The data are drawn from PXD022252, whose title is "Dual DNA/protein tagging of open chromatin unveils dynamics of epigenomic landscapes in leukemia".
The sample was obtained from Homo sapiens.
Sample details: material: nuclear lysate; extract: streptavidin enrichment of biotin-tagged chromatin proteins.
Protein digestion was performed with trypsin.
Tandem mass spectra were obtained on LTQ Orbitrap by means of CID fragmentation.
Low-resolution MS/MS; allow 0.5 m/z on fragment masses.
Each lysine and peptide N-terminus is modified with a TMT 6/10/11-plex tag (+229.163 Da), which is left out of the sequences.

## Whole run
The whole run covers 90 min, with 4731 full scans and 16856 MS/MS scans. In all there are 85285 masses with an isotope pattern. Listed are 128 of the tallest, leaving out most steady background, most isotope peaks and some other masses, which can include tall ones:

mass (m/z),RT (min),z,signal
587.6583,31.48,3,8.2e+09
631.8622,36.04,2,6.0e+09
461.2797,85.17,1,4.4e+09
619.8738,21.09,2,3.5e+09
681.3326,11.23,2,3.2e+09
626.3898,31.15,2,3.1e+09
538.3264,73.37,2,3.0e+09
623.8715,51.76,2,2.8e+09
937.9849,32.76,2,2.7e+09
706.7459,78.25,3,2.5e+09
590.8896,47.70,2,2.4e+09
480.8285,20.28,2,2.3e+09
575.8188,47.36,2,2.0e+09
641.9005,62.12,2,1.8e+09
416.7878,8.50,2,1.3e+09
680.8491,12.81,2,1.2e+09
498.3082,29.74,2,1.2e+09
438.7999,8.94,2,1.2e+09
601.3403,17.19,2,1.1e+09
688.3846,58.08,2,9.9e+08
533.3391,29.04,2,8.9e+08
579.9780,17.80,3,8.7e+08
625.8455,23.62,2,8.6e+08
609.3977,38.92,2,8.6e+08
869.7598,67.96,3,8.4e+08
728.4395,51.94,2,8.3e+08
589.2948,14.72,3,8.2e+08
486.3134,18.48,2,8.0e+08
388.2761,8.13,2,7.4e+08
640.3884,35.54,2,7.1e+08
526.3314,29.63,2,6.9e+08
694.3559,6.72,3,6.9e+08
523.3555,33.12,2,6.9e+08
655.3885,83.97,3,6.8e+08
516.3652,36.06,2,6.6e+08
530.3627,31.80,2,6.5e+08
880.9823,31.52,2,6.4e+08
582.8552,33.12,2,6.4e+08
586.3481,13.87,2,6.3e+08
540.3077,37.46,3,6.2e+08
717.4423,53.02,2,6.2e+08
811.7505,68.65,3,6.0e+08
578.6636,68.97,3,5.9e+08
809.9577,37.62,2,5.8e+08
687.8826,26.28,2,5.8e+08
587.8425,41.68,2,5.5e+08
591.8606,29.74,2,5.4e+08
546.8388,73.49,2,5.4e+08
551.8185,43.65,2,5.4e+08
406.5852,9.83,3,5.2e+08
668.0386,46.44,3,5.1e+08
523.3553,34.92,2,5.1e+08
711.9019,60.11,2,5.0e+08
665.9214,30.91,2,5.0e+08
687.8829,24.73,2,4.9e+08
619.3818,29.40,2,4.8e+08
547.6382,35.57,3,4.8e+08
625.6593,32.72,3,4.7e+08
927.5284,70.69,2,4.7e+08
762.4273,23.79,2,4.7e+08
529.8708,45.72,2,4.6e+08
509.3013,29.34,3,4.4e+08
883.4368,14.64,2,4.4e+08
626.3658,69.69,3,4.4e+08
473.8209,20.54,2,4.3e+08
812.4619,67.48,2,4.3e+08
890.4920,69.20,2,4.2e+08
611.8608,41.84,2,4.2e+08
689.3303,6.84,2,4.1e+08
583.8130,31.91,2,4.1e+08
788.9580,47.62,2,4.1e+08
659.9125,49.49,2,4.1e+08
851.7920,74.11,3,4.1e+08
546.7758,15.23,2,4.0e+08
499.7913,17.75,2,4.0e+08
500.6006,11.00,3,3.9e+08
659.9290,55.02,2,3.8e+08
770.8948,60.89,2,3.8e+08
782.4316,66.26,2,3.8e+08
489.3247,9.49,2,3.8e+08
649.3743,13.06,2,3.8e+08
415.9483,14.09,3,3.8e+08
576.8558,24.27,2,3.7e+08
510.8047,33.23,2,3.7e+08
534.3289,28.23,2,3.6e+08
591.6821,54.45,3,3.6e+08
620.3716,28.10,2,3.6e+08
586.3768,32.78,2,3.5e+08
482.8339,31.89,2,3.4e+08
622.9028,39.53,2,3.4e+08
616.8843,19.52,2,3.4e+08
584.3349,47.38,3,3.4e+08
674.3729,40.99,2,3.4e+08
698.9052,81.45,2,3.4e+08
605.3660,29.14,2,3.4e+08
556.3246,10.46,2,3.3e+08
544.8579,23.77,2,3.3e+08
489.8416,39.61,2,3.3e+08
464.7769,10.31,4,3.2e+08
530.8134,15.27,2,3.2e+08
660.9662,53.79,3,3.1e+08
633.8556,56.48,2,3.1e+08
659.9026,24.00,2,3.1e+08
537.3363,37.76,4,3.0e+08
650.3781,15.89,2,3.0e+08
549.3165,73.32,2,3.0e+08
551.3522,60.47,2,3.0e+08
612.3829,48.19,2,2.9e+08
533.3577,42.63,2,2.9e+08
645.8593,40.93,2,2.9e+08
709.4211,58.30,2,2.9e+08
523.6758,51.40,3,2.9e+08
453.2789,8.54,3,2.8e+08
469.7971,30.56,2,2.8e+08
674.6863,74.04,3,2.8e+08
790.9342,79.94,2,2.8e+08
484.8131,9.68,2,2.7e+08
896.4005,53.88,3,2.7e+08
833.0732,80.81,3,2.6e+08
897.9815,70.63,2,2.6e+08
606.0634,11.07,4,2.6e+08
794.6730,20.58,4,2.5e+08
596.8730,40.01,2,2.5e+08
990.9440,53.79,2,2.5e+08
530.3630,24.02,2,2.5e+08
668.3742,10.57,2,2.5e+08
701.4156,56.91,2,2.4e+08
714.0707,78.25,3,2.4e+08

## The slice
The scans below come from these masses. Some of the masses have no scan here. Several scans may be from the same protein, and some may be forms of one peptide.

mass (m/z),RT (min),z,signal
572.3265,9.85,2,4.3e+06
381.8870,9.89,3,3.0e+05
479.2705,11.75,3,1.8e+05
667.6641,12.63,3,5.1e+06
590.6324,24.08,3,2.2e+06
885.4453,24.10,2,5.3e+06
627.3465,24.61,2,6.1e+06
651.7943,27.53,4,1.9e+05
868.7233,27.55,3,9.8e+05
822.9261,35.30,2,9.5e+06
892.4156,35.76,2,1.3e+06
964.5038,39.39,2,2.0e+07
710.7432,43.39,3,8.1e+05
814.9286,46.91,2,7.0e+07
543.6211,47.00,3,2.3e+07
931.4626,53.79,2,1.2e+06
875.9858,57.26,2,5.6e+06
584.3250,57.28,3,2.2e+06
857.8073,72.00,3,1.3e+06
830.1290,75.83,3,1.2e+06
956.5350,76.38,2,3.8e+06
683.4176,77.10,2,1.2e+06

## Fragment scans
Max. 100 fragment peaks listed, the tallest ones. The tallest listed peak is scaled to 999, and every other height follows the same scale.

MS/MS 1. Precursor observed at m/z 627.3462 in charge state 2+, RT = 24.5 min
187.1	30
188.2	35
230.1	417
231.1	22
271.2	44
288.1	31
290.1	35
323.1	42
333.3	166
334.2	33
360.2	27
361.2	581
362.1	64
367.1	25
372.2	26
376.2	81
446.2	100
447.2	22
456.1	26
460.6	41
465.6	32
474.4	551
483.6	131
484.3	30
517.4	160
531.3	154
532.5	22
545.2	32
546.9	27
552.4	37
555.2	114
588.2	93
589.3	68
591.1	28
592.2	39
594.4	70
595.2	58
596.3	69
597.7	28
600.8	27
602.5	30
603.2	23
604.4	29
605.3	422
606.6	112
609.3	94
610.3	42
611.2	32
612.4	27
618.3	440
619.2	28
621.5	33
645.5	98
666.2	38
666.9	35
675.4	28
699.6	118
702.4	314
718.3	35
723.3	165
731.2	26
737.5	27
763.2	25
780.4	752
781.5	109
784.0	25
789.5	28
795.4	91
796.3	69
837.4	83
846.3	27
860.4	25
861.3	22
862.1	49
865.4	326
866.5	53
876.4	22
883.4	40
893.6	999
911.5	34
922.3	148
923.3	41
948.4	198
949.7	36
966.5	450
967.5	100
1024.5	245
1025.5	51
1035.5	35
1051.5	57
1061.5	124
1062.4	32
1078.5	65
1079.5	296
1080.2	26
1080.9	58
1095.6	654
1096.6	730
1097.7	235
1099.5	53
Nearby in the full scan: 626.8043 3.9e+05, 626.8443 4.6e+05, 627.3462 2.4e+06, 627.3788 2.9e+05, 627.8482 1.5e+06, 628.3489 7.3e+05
Match: MLGGGGYTIR
How sure: confident, 99%
Protein: Histone deacetylase 1 (HDAC1, Q13547) (or a close relative)
Ions assigned: y(4) at 552.4, y(5) at 609.3, y(7) at 723.3, y(8) at 780.4, y(9) at 893.6, b(1) at 361.2, b(2) at 474.4, b(3) at 531.3, b(4) at 588.2, b(5) at 645.5, b(6) at 702.4, b(7) at 865.4, b(8) at 966.5, b(9) at 1079.5, y(2)-NH3 at 271.2, y(3)-NH3 at 372.2, b(8)-H2O at 948.4, b(9)-H2O at 1061.5, a(1) at 333.3, a(2) at 446.2, a(7) at 837.4, a(9) at 1051.5, prec-H2O^2+ at 618.3, y(5) isotope at 610.3, y(8) isotope at 781.5, b(7) isotope at 866.5, b(8) isotope at 967.5, b(9)-H2O isotope at 1062.4

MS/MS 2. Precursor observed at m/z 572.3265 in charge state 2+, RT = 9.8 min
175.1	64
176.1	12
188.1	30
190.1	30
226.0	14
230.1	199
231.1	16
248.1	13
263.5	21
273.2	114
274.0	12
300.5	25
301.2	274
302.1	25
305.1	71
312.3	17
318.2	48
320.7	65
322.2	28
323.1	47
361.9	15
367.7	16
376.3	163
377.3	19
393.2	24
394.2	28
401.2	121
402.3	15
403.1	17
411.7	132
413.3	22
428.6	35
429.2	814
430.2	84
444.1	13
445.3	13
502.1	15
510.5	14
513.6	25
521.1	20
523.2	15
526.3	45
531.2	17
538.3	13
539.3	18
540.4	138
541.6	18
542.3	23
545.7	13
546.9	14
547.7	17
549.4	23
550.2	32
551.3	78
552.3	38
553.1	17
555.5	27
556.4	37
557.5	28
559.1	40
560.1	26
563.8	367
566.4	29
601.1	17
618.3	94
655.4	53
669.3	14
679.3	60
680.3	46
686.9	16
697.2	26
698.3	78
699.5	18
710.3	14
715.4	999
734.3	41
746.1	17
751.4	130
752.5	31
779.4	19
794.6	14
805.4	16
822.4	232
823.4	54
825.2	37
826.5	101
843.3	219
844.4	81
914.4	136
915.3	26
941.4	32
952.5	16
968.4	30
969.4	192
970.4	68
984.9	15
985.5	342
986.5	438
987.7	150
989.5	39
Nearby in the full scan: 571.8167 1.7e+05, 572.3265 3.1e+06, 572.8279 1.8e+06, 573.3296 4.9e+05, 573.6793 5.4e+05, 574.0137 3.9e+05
Match: AQPPQAFR
How sure: confident, 99%
Protein: AT-rich interactive domain-containing protein 3A (ARID3A, Q99856)
Ions assigned: y(1) at 175.1, y(2) at 322.2, y(3) at 393.2, y(5) at 618.3, y(6) at 715.4, y(7) at 843.3, b(1) at 301.2, b(2) at 429.2, b(3) at 526.3, b(5) at 751.4, b(6) at 822.4, b(7) at 969.4, y(2)-NH3 at 305.1, y(3)-NH3 at 376.3, y(6)-NH3 at 698.3, y(7)-NH3 at 826.5, b(5)-NH3 at 734.3, a(1) at 273.2, a(2) at 401.2, y(3)-NH3 isotope at 377.3, b(2) isotope at 430.2, y(6)-NH3 isotope at 699.5, b(5) isotope at 752.5, b(6) isotope at 823.4, y(7) isotope at 844.4, b(7) isotope at 970.4

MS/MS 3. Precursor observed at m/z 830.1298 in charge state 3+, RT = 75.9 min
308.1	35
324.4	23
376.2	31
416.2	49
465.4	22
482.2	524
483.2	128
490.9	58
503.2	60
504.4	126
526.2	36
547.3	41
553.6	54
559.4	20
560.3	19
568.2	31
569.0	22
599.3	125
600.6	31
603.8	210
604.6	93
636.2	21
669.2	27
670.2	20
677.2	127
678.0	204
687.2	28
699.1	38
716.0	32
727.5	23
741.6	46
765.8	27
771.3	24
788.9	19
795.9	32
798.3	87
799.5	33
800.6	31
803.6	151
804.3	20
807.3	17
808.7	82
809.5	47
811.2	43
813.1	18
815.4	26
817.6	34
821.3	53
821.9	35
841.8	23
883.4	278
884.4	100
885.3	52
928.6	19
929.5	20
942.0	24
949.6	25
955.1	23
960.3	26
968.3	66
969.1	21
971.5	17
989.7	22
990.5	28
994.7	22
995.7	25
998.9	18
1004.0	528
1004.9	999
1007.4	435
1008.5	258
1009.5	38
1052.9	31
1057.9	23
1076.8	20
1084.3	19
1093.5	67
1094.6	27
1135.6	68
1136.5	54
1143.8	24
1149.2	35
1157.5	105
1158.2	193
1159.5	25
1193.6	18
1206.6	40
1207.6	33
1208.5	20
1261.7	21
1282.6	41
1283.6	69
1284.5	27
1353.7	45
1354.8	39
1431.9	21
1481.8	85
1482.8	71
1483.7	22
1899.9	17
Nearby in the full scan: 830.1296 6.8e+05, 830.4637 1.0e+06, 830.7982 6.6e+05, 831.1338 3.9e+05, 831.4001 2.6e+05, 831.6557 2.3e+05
Match: SVSPSPVPLLFQPDQNAPPIR
How sure: confident, 99%
Protein: a variant or close relative of Kinesin-like protein KIF23 (KIF23, Q02241)
Ions assigned: y(4) at 482.2, y(9) at 1007.4, y(9)^2+ at 504.4, y(10) at 1135.6, y(10)^2+ at 568.2, y(11) at 1282.6, y(14)^2+ at 803.6, b(2) at 416.2, b(3) at 503.2, b(5) at 687.2, b(7) at 883.4, b(9) at 1093.5, b(10) at 1206.6, b(10)^2+ at 603.8, b(11) at 1353.7, b(11)^2+ at 677.2, b(12) at 1481.8, b(17)^2+ at 1004.0, b(20)^2+ at 1157.5, y(4) isotope at 483.2, b(7) isotope at 884.4, y(9) isotope at 1008.5, b(9) isotope at 1094.6, y(10) isotope at 1136.5, b(10) isotope at 1207.6, b(11) isotope at 1354.8, b(12) isotope at 1482.8

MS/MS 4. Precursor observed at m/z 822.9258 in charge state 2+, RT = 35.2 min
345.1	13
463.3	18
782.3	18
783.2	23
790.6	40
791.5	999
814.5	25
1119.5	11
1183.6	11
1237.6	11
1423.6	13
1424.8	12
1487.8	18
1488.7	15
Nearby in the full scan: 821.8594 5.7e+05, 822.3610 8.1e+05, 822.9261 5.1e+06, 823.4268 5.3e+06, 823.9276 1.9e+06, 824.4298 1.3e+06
Match: DM[+15.9949]GYGNWISK
How sure: possible, 45%
Could also be: none of these - possible, 55%
Protein: Double-stranded RNA-specific adenosine deaminase (ADAR, P55265), if the peptide is right
Ions assigned: y(2) at 463.3, b(1) at 345.1

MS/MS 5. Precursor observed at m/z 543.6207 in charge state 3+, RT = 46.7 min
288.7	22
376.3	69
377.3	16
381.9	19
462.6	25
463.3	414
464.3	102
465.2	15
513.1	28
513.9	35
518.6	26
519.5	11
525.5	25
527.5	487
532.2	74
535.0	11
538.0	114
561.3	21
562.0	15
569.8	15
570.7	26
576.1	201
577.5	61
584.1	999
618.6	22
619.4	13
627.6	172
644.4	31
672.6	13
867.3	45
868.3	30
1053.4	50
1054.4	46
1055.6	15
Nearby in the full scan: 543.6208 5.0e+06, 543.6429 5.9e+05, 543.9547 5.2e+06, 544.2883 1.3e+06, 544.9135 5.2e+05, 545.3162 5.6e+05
Match: DMGYGNWISK
How sure: confident, 99%
Protein: Double-stranded RNA-specific adenosine deaminase (ADAR, P55265)
Ions assigned: y(1) at 376.3, y(2) at 463.3, y(3) at 576.1, y(3)^2+ at 288.7, y(8)^2+ at 577.5, b(6) at 867.3, b(7) at 1053.4, b(7)^2+ at 527.5, b(8)^2+ at 584.1, b(9)^2+ at 627.6, prec-H2O^3+ at 538.0, y(1) isotope at 377.3, y(2) isotope at 464.3, b(6) isotope at 868.3

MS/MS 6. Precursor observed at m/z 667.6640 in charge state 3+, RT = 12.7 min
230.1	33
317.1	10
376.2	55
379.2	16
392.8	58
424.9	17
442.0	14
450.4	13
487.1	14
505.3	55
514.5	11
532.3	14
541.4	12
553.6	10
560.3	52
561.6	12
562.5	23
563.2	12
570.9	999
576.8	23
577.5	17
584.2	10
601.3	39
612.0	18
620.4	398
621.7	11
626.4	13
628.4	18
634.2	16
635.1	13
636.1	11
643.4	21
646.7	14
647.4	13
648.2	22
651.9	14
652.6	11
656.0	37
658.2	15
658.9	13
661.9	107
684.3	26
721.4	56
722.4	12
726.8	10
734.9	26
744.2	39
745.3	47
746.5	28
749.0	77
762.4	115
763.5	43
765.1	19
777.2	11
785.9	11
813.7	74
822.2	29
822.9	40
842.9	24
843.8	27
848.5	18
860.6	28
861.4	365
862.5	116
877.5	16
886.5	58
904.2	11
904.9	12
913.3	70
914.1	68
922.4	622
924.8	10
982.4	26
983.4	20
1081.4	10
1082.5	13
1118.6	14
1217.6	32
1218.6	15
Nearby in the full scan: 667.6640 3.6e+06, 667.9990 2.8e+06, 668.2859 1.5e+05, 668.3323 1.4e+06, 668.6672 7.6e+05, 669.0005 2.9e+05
Match: SNESVDIQDQEEK + a sodium ion in place of a proton (+21.982 Da) (site open)
How sure: probable, 90%
Protein: Telomere-associated protein RIF1 (RIF1, Q5UIP0)
Ions assigned: y(1) at 376.2, y(2) at 505.3, y(4) at 762.4, y(7)^2+ at 570.9, y(10)^2+ at 721.4, y(12)^2+ at 842.9, b(3) at 560.3, b(6) at 861.4, b(9)^2+ at 620.4, b(10)^2+ at 684.3, b(11)^2+ at 749.0, y(4)-NH3 at 745.3, prec-H2O^3+ at 661.9, y(4) isotope at 763.5, b(6) isotope at 862.5

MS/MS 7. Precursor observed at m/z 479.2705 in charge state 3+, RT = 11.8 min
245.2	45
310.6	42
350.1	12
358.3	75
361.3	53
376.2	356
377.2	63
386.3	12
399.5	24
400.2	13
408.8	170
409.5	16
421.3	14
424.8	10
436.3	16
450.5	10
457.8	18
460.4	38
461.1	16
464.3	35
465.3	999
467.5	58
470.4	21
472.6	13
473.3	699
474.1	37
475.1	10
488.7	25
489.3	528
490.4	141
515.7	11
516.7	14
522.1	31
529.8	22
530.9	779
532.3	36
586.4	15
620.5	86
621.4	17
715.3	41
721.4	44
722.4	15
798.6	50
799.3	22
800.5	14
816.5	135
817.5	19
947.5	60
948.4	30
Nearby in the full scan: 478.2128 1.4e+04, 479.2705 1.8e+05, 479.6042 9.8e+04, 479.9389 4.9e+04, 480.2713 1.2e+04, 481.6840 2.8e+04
Match: NNQETMIK
How sure: confident, 99%
Protein: Telomere-associated protein RIF1 (RIF1, Q5UIP0)
Ions assigned: y(1) at 376.2, y(2) at 489.3, y(2)^2+ at 245.2, y(3) at 620.5, y(3)^2+ at 310.6, y(4) at 721.4, y(4)^2+ at 361.3, b(4) at 715.3, b(5) at 816.5, b(5)^2+ at 408.8, b(6) at 947.5, b(7)^2+ at 530.9, b(5)-NH3 at 799.3, b(6)-H2O^2+ at 465.3, prec-H2O^3+ at 473.3, y(1) isotope at 377.2, y(2) isotope at 490.4, y(3) isotope at 621.4, y(4) isotope at 722.4, b(5)-NH3 isotope at 800.5, b(5) isotope at 817.5, b(6) isotope at 948.4

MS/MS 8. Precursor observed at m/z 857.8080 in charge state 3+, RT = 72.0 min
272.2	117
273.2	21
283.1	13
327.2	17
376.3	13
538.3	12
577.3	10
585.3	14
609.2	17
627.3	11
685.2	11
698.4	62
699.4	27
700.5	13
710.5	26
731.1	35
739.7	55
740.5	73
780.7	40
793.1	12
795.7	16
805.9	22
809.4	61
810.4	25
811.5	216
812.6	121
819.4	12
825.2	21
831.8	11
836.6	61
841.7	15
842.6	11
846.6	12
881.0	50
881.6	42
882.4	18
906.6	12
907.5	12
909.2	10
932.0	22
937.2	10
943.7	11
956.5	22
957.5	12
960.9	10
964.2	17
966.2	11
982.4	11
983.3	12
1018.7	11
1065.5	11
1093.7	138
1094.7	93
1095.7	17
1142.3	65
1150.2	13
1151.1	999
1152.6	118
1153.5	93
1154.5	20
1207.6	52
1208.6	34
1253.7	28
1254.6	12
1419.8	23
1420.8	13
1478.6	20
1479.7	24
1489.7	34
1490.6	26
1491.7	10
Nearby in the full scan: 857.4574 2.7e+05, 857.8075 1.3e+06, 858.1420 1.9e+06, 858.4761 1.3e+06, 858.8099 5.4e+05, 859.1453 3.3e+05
Match: ELLLLPGQPQTPVFPSTHDPR
How sure: probable, 90%
Protein: Histone-lysine N-methyltransferase SETD1B (SETD1B, Q9UPS6)
Ions assigned: y(2) at 272.2, y(7) at 809.4, y(8) at 956.5, y(10) at 1152.6, y(11) at 1253.7, y(13) at 1478.6, y(13)^2+ at 739.7, y(16)^2+ at 881.0, b(4) at 698.4, b(5) at 811.5, b(8) at 1093.7, b(11) at 1419.8, b(11)^2+ at 710.5, b(4) isotope at 699.4, y(7) isotope at 810.4, b(5) isotope at 812.6, y(8) isotope at 957.5, b(8) isotope at 1094.7, y(10) isotope at 1153.5, y(11) isotope at 1254.6, b(11) isotope at 1420.8

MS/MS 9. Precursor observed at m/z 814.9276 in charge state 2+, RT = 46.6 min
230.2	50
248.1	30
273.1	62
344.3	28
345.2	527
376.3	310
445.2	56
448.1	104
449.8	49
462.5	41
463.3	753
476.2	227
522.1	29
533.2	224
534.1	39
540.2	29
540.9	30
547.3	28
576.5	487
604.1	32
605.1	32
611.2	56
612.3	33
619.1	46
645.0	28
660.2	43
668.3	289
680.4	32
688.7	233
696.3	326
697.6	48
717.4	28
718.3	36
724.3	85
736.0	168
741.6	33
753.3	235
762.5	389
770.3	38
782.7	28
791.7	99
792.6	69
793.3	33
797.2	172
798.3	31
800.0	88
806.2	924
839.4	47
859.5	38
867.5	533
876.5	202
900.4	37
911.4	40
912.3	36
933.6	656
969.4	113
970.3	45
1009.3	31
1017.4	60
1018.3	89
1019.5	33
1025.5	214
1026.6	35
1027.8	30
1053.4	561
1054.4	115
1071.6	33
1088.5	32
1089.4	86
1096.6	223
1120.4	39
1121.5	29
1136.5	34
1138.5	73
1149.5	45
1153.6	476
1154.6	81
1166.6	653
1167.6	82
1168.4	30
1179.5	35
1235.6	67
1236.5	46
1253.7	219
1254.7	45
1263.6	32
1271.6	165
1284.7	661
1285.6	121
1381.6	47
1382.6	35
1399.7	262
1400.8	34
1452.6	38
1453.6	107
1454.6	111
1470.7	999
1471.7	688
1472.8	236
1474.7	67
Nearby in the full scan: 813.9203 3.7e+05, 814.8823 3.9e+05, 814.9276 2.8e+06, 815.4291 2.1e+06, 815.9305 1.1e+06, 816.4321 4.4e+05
Same neutral mass as scan 5, at another charge and at about the same time. The peaks in common include that scan's b(6), b(7), y(1), y(2) and y(3).
Match: DMGYGNWISK
How sure: confident, 99%
Protein: Double-stranded RNA-specific adenosine deaminase (ADAR, P55265)
Ions assigned: y(1) at 376.3, y(2) at 463.3, y(3) at 576.5, y(4) at 762.5, y(5) at 876.5, y(6) at 933.6, y(7) at 1096.6, y(8) at 1153.6, y(9) at 1284.7, b(1) at 345.2, b(2) at 476.2, b(3) at 533.2, b(4) at 696.3, b(5) at 753.3, b(6) at 867.5, b(7) at 1053.4, b(8) at 1166.6, b(9) at 1253.7, y(5)-NH3 at 859.5, y(8)-NH3 at 1136.5, b(8)-NH3 at 1149.5, b(9)-H2O at 1235.6, a(2) at 448.1, a(4) at 668.3, a(6) at 839.4, a(7) at 1025.5, prec-H2O^2+ at 806.2, b(3) isotope at 534.1, b(7) isotope at 1054.4, y(8) isotope at 1154.6, b(8) isotope at 1167.6, b(9) isotope at 1254.7, y(9) isotope at 1285.6

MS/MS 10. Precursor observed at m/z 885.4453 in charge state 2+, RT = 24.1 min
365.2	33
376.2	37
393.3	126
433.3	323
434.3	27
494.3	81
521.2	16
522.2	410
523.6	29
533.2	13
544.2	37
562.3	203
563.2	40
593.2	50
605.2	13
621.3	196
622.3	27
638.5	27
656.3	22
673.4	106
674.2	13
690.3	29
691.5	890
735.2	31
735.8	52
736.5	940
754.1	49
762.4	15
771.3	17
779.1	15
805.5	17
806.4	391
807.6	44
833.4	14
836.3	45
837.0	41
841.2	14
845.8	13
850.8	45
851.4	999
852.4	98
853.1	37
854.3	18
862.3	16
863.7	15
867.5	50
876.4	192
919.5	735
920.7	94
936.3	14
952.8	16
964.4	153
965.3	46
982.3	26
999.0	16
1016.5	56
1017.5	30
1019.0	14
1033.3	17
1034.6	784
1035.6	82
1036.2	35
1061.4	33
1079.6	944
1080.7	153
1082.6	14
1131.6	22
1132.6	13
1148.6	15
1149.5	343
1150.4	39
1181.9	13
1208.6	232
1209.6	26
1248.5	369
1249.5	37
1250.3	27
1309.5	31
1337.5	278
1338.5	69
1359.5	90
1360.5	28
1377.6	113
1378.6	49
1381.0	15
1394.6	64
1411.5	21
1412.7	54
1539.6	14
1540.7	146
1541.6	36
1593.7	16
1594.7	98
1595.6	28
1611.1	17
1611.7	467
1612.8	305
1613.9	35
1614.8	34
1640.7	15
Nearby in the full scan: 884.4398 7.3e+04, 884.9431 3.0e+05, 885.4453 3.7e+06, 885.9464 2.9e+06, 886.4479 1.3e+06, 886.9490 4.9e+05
Match: YEVDDIDEEGK
How sure: confident, 99%
Protein: SAGA-associated factor 29 (SGF29, Q96ES7)
Ions assigned: y(1) at 376.2, y(2) at 433.3, y(3) at 562.3, y(4) at 691.5, y(5) at 806.4, y(6) at 919.5, y(7) at 1034.6, y(8) at 1149.5, y(9) at 1248.5, y(10) at 1377.6, b(1) at 393.3, b(2) at 522.2, b(3) at 621.3, b(4) at 736.5, b(5) at 851.4, b(6) at 964.4, b(7) at 1079.6, b(8) at 1208.6, b(9) at 1337.5, b(10) at 1394.6, y(3)-H2O at 544.2, y(4)-H2O at 673.4, y(7)-H2O at 1016.5, y(8)-H2O at 1131.6, y(10)-H2O at 1359.5, b(5)-H2O at 833.4, b(7)-H2O at 1061.4, a(1) at 365.2, a(2) at 494.3, a(9) at 1309.5, prec-H2O^2+ at 876.4, y(2) isotope at 434.3, y(3) isotope at 563.2, b(3) isotope at 622.3, b(5) isotope at 852.4, b(6) isotope at 965.3, y(7) isotope at 1035.6, b(7) isotope at 1080.7, y(8) isotope at 1150.4, b(8) isotope at 1209.6, y(9) isotope at 1249.5, b(9) isotope at 1338.5, y(10) isotope at 1378.6

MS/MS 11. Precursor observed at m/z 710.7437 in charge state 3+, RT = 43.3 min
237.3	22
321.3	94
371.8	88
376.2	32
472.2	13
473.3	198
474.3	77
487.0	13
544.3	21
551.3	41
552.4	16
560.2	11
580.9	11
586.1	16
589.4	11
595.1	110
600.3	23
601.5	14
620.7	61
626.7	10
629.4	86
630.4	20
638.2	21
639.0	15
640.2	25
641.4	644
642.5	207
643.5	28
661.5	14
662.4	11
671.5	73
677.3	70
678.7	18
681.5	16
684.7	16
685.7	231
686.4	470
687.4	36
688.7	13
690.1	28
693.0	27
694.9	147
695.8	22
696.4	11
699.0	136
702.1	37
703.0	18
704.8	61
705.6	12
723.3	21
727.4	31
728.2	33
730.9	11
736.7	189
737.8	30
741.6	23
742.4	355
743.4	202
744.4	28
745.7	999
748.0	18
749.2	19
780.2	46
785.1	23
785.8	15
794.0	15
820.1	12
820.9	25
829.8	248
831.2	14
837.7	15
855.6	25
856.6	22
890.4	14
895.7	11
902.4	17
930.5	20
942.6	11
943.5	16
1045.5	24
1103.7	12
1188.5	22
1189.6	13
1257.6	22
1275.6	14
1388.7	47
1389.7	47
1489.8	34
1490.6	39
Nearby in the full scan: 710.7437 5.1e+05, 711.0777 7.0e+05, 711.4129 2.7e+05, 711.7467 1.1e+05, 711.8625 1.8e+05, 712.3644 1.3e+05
Match: SLGLAASTNGSSITPAPK
How sure: confident, 99%
Protein: AT-rich interactive domain-containing protein 3A (ARID3A, Q99856)
Ions assigned: y(1) at 376.2, y(2) at 473.3, y(2)^2+ at 237.3, y(3) at 544.3, y(4) at 641.4, y(4)^2+ at 321.3, y(6) at 855.6, b(4) at 600.3, b(10)^2+ at 551.3, b(11) at 1188.5, b(11)^2+ at 595.1, b(12) at 1275.6, b(14) at 1489.8, b(14)^2+ at 745.7, b(16)^2+ at 829.8, b(12)-H2O at 1257.6, b(12)-H2O^2+ at 629.4, y(5)^2+ or b(6)^2+ at 371.8, b(13)-H2O^2+ or y(12)-H2O^2+ at 685.7, y(12)^2+ or b(13)^2+ at 694.9, b(14)-H2O^2+ or b(14)-NH3^2+ at 736.7, y(5) or b(6) at 742.4, prec-H2O^3+ at 704.8, y(2) isotope at 474.3, y(4) isotope at 642.5, b(11) isotope at 1189.6, b(14) isotope at 1490.6

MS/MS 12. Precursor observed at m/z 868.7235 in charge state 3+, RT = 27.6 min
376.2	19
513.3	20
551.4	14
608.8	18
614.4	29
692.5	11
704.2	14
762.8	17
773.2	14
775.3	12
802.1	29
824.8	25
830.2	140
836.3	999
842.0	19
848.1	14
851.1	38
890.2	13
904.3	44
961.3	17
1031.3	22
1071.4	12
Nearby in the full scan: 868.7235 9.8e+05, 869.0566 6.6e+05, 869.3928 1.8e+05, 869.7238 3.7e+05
Match: TDEEAEGPYS[+79.9663]DNEMLTHK
How sure: confident, 98%
Protein: Receptor expression-enhancing protein 3 (REEP3, Q6NUK4)
Ions assigned: y(1) at 376.2, y(2) at 513.3, y(3) at 614.4, y(12)^2+ at 851.1, b(5) at 775.3, b(6) at 904.3, y(12)-H3PO4^2+ at 802.1, y(16)-H3PO4^2+ at 1031.3, b(13)-H3PO4^2+ at 824.8, prec-H3PO4^3+ at 836.3

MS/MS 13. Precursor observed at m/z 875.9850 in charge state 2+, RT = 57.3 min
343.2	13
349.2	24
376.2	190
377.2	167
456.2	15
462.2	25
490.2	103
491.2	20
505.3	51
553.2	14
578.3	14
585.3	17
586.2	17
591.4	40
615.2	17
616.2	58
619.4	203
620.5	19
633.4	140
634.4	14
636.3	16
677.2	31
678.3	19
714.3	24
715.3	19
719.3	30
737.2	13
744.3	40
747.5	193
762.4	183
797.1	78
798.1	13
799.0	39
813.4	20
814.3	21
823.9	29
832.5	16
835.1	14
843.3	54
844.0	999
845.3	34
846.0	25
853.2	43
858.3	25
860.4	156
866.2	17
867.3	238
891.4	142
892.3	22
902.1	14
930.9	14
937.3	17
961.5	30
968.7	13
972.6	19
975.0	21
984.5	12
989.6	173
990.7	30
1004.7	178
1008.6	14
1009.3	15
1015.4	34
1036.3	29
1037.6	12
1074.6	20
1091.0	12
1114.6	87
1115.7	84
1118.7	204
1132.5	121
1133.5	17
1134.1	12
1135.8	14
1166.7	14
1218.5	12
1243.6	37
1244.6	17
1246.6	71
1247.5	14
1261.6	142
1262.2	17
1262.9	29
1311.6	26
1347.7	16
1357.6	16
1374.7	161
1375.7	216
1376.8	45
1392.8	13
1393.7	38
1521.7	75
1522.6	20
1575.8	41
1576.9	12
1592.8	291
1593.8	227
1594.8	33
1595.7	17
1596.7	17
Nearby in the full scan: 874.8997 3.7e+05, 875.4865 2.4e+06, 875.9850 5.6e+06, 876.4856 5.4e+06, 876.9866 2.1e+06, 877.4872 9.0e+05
Match: FLEQLEEQEK
How sure: confident, 99%
Protein: RB1-inducible coiled-coil protein 1 (RB1CC1, Q8TDY2)
Ions assigned: y(1) at 376.2, y(2) at 505.3, y(3) at 633.4, y(4) at 762.4, y(5) at 891.4, y(6) at 1004.7, y(7) at 1132.5, y(8) at 1261.6, y(9) at 1374.7, b(1) at 377.2, b(2) at 490.2, b(3) at 619.4, b(4) at 747.5, b(5) at 860.4, b(6) at 989.6, b(7) at 1118.7, b(8) at 1246.6, b(9) at 1375.7, y(3)-NH3 at 616.2, y(4)-H2O at 744.3, y(7)-H2O at 1114.6, y(8)-H2O at 1243.6, a(1) at 349.2, a(2) at 462.2, a(3) at 591.4, a(6) at 961.5, b(2) isotope at 491.2, b(3) isotope at 620.5, y(3) isotope at 634.4, y(5) isotope at 892.3, b(6) isotope at 990.7, y(7) isotope at 1133.5, b(8) isotope at 1247.5, b(9) isotope at 1376.8

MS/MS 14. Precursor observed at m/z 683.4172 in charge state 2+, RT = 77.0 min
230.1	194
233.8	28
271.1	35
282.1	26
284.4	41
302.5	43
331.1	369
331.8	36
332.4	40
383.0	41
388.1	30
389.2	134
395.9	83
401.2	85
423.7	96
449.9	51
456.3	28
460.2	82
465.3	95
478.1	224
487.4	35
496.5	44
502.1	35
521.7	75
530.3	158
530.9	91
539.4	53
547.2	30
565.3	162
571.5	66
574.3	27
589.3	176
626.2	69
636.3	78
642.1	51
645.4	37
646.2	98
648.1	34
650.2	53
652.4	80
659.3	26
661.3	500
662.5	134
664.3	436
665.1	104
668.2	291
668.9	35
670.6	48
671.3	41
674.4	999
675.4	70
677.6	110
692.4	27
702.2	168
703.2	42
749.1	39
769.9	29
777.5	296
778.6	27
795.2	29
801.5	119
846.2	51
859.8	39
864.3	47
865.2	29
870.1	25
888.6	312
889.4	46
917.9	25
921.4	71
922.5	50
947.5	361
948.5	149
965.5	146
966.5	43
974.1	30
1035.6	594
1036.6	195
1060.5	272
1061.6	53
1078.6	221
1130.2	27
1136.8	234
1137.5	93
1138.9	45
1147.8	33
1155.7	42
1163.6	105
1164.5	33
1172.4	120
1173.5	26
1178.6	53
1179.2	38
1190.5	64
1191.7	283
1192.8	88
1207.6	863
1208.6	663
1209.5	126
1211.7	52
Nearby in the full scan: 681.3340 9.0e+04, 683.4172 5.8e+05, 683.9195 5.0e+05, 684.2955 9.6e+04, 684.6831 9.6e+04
Match: TFSVLSTLIR
How sure: confident, 99%
Protein: Zinc finger protein 584 (ZNF584, Q8IVC4)
Ions assigned: y(3) at 401.2, y(5) at 589.3, y(6) at 702.2, y(7) at 801.5, y(8) at 888.6, y(9) at 1035.6, b(1) at 331.1, b(2) at 478.1, b(3) at 565.3, b(4) at 664.3, b(5) at 777.5, b(6) at 864.3, b(7) at 965.5, b(8) at 1078.6, b(9) at 1191.7, y(2)-NH3 at 271.1, b(2)-H2O at 460.2, b(3)-H2O at 547.2, b(4)-H2O at 646.2, b(7)-H2O at 947.5, b(8)-H2O at 1060.5, a(4) at 636.3, prec-H2O^2+ at 674.4, b(4) isotope at 665.1, y(6) isotope at 703.2, b(5) isotope at 778.6, b(6) isotope at 865.2, b(7)-H2O isotope at 948.5, b(7) isotope at 966.5, y(9) isotope at 1036.6, b(8)-H2O isotope at 1061.6, b(9) isotope at 1192.8

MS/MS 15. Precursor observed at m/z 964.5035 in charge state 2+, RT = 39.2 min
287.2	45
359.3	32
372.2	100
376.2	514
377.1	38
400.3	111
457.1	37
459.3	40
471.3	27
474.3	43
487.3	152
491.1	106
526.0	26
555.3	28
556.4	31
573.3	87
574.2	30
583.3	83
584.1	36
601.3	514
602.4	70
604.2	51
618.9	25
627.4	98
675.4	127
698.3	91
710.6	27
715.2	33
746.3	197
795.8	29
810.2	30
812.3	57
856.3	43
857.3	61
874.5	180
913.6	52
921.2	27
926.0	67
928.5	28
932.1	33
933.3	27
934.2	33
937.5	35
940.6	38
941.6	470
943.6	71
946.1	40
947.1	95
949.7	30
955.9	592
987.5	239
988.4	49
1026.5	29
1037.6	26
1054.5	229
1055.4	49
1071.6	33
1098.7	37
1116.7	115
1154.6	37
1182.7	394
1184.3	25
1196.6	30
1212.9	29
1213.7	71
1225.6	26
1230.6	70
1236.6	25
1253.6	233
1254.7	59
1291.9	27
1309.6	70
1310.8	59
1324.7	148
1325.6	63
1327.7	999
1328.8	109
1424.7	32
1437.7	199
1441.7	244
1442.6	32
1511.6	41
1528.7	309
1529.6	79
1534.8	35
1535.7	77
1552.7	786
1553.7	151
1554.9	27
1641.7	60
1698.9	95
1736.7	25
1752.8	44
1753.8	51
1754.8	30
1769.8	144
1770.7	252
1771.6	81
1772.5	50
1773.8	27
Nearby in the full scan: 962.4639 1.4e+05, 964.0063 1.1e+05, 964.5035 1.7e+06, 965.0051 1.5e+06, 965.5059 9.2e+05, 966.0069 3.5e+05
Match: GLSNPNELQAAIDSNR
How sure: confident, 99%
Protein: AT-rich interactive domain-containing protein 3A (ARID3A, Q99856)
Ions assigned: y(3) at 376.2, y(4) at 491.1, y(5) at 604.2, y(6) at 675.4, y(7) at 746.3, y(8) at 874.5, y(9) at 987.5, y(10) at 1116.7, y(11) at 1230.6, y(12) at 1327.7, y(13) at 1441.7, y(14) at 1528.7, b(1) at 287.2, b(2) at 400.3, b(3) at 487.3, b(4) at 601.3, b(5) at 698.3, b(7) at 941.6, b(8) at 1054.5, b(9) at 1182.7, b(10) at 1253.6, b(11) at 1324.7, b(12) at 1437.7, b(13) at 1552.7, b(15) at 1753.8, y(4)-NH3 at 474.3, y(11)-NH3 at 1213.7, y(12)-H2O at 1309.6, y(13)-NH3 at 1424.7, y(14)-NH3 at 1511.6, b(4)-H2O at 583.3, b(8)-NH3 at 1037.6, b(10)-NH3 at 1236.6, b(13)-H2O at 1534.8, b(13)-NH3 at 1535.7, a(2) at 372.2, a(3) at 459.3, a(4) at 573.3, a(7) at 913.6, a(9) at 1154.6, prec-H2O^2+ at 955.9, y(3) isotope at 377.1, b(4) isotope at 602.4, y(9) isotope at 988.4, b(8) isotope at 1055.4, b(10) isotope at 1254.7, b(11) isotope at 1325.6, y(12) isotope at 1328.8, y(13) isotope at 1442.6, y(14) isotope at 1529.6, b(13) isotope at 1553.7, b(15) isotope at 1754.8

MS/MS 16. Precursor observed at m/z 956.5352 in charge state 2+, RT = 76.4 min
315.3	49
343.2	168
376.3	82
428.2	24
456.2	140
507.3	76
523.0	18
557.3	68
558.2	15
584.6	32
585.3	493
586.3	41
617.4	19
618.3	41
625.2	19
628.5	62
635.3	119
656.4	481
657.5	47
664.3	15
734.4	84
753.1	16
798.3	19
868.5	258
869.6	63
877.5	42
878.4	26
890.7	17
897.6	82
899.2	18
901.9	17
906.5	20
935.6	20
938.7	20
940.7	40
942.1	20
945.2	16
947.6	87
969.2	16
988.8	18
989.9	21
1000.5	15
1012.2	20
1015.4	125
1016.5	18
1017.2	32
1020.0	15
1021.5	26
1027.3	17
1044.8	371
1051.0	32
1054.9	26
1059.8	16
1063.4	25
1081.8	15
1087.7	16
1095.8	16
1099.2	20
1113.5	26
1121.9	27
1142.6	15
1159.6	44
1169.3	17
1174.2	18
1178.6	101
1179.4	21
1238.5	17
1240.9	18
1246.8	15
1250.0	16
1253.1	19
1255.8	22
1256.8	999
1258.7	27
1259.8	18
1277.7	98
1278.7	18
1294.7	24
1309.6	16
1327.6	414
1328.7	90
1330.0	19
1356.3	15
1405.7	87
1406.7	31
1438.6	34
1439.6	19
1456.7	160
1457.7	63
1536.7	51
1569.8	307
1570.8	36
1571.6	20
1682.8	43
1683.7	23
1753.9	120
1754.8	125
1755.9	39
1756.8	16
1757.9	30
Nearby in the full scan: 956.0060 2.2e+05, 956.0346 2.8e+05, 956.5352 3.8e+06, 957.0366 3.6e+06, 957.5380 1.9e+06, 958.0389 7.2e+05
Match: ILEAPDFYVQMK
How sure: confident, 99%
Protein: Ankyrin repeat domain-containing protein 13A (ANKRD13A, Q8IZ07)
Ions assigned: y(1) at 376.3, y(2) at 507.3, y(3) at 635.3, y(4) at 734.4, y(5) at 897.6, y(7) at 1159.6, y(8) at 1256.8, y(9) at 1327.6, y(10) at 1456.7, y(11) at 1569.8, b(1) at 343.2, b(2) at 456.2, b(3) at 585.3, b(4) at 656.4, b(6) at 868.5, b(7) at 1015.4, b(8) at 1178.6, b(9) at 1277.7, b(10) at 1405.7, b(11) at 1536.7, y(3)-NH3 at 618.3, y(10)-H2O at 1438.6, a(1) at 315.3, a(2) at 428.2, a(3) at 557.3, a(4) at 628.5, prec-H2O^2+ at 947.6, b(3) isotope at 586.3, b(4) isotope at 657.5, b(6) isotope at 869.6, b(7) isotope at 1016.5, b(8) isotope at 1179.4, b(9) isotope at 1278.7, y(9) isotope at 1328.7, b(10) isotope at 1406.7, y(10) isotope at 1457.7, y(11) isotope at 1570.8

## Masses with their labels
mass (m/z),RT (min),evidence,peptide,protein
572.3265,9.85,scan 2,AQPPQAFR,ARID3A
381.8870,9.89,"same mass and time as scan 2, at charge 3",AQPPQAFR,ARID3A
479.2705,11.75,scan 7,NNQETMIK,RIF1
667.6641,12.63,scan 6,SNESVDIQDQEEK + a sodium ion in place of a proton (+21.982 Da) (site open),RIF1
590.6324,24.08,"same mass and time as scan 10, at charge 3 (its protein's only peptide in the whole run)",YEVDDIDEEGK,SGF29 (rests on one peptide)
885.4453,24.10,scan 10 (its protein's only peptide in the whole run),YEVDDIDEEGK,SGF29 (rests on one peptide)
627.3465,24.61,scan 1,MLGGGGYTIR,HDAC1 (or a close relative)
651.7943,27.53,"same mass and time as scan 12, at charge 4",TDEEAEGPYS[+79.9663]DNEMLTHK,REEP3
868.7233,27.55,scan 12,TDEEAEGPYS[+79.9663]DNEMLTHK,REEP3
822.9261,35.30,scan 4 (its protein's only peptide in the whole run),DM[+15.9949]GYGNWISK (only a guess),"ADAR, if the peptide is right (rests on one peptide)"
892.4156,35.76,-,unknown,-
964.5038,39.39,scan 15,GLSNPNELQAAIDSNR,ARID3A
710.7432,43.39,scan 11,SLGLAASTNGSSITPAPK,ARID3A
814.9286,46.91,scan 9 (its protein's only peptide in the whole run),DMGYGNWISK,ADAR (rests on one peptide)
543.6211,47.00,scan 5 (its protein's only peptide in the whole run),DMGYGNWISK,ADAR (rests on one peptide)
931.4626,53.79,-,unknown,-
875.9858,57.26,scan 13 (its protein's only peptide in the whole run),FLEQLEEQEK,RB1CC1 (rests on one peptide)
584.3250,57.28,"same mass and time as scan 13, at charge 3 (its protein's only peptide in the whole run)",FLEQLEEQEK,RB1CC1 (rests on one peptide)
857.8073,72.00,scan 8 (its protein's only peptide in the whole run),ELLLLPGQPQTPVFPSTHDPR,SETD1B (rests on one peptide)
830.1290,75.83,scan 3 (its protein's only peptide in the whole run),SVSPSPVPLLFQPDQNAPPIR,a variant or close relative of KIF23 (rests on one peptide)
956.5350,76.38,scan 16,ILEAPDFYVQMK,ANKRD13A
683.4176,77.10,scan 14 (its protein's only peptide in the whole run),TFSVLSTLIR,ZNF584 (rests on one peptide)

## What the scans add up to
- Scans 2, 11 and 15: 3 peptides of AT-rich interactive domain-containing protein 3A (ARID3A, Q99856). These scans cover residues 177-184, 331-346 and 379-396 of its 593 residues.
- Scans 6 and 7: 2 peptides of Telomere-associated protein RIF1 (RIF1, Q5UIP0). These scans cover residues 1251-1258 and 1576-1588 of its 2472 residues.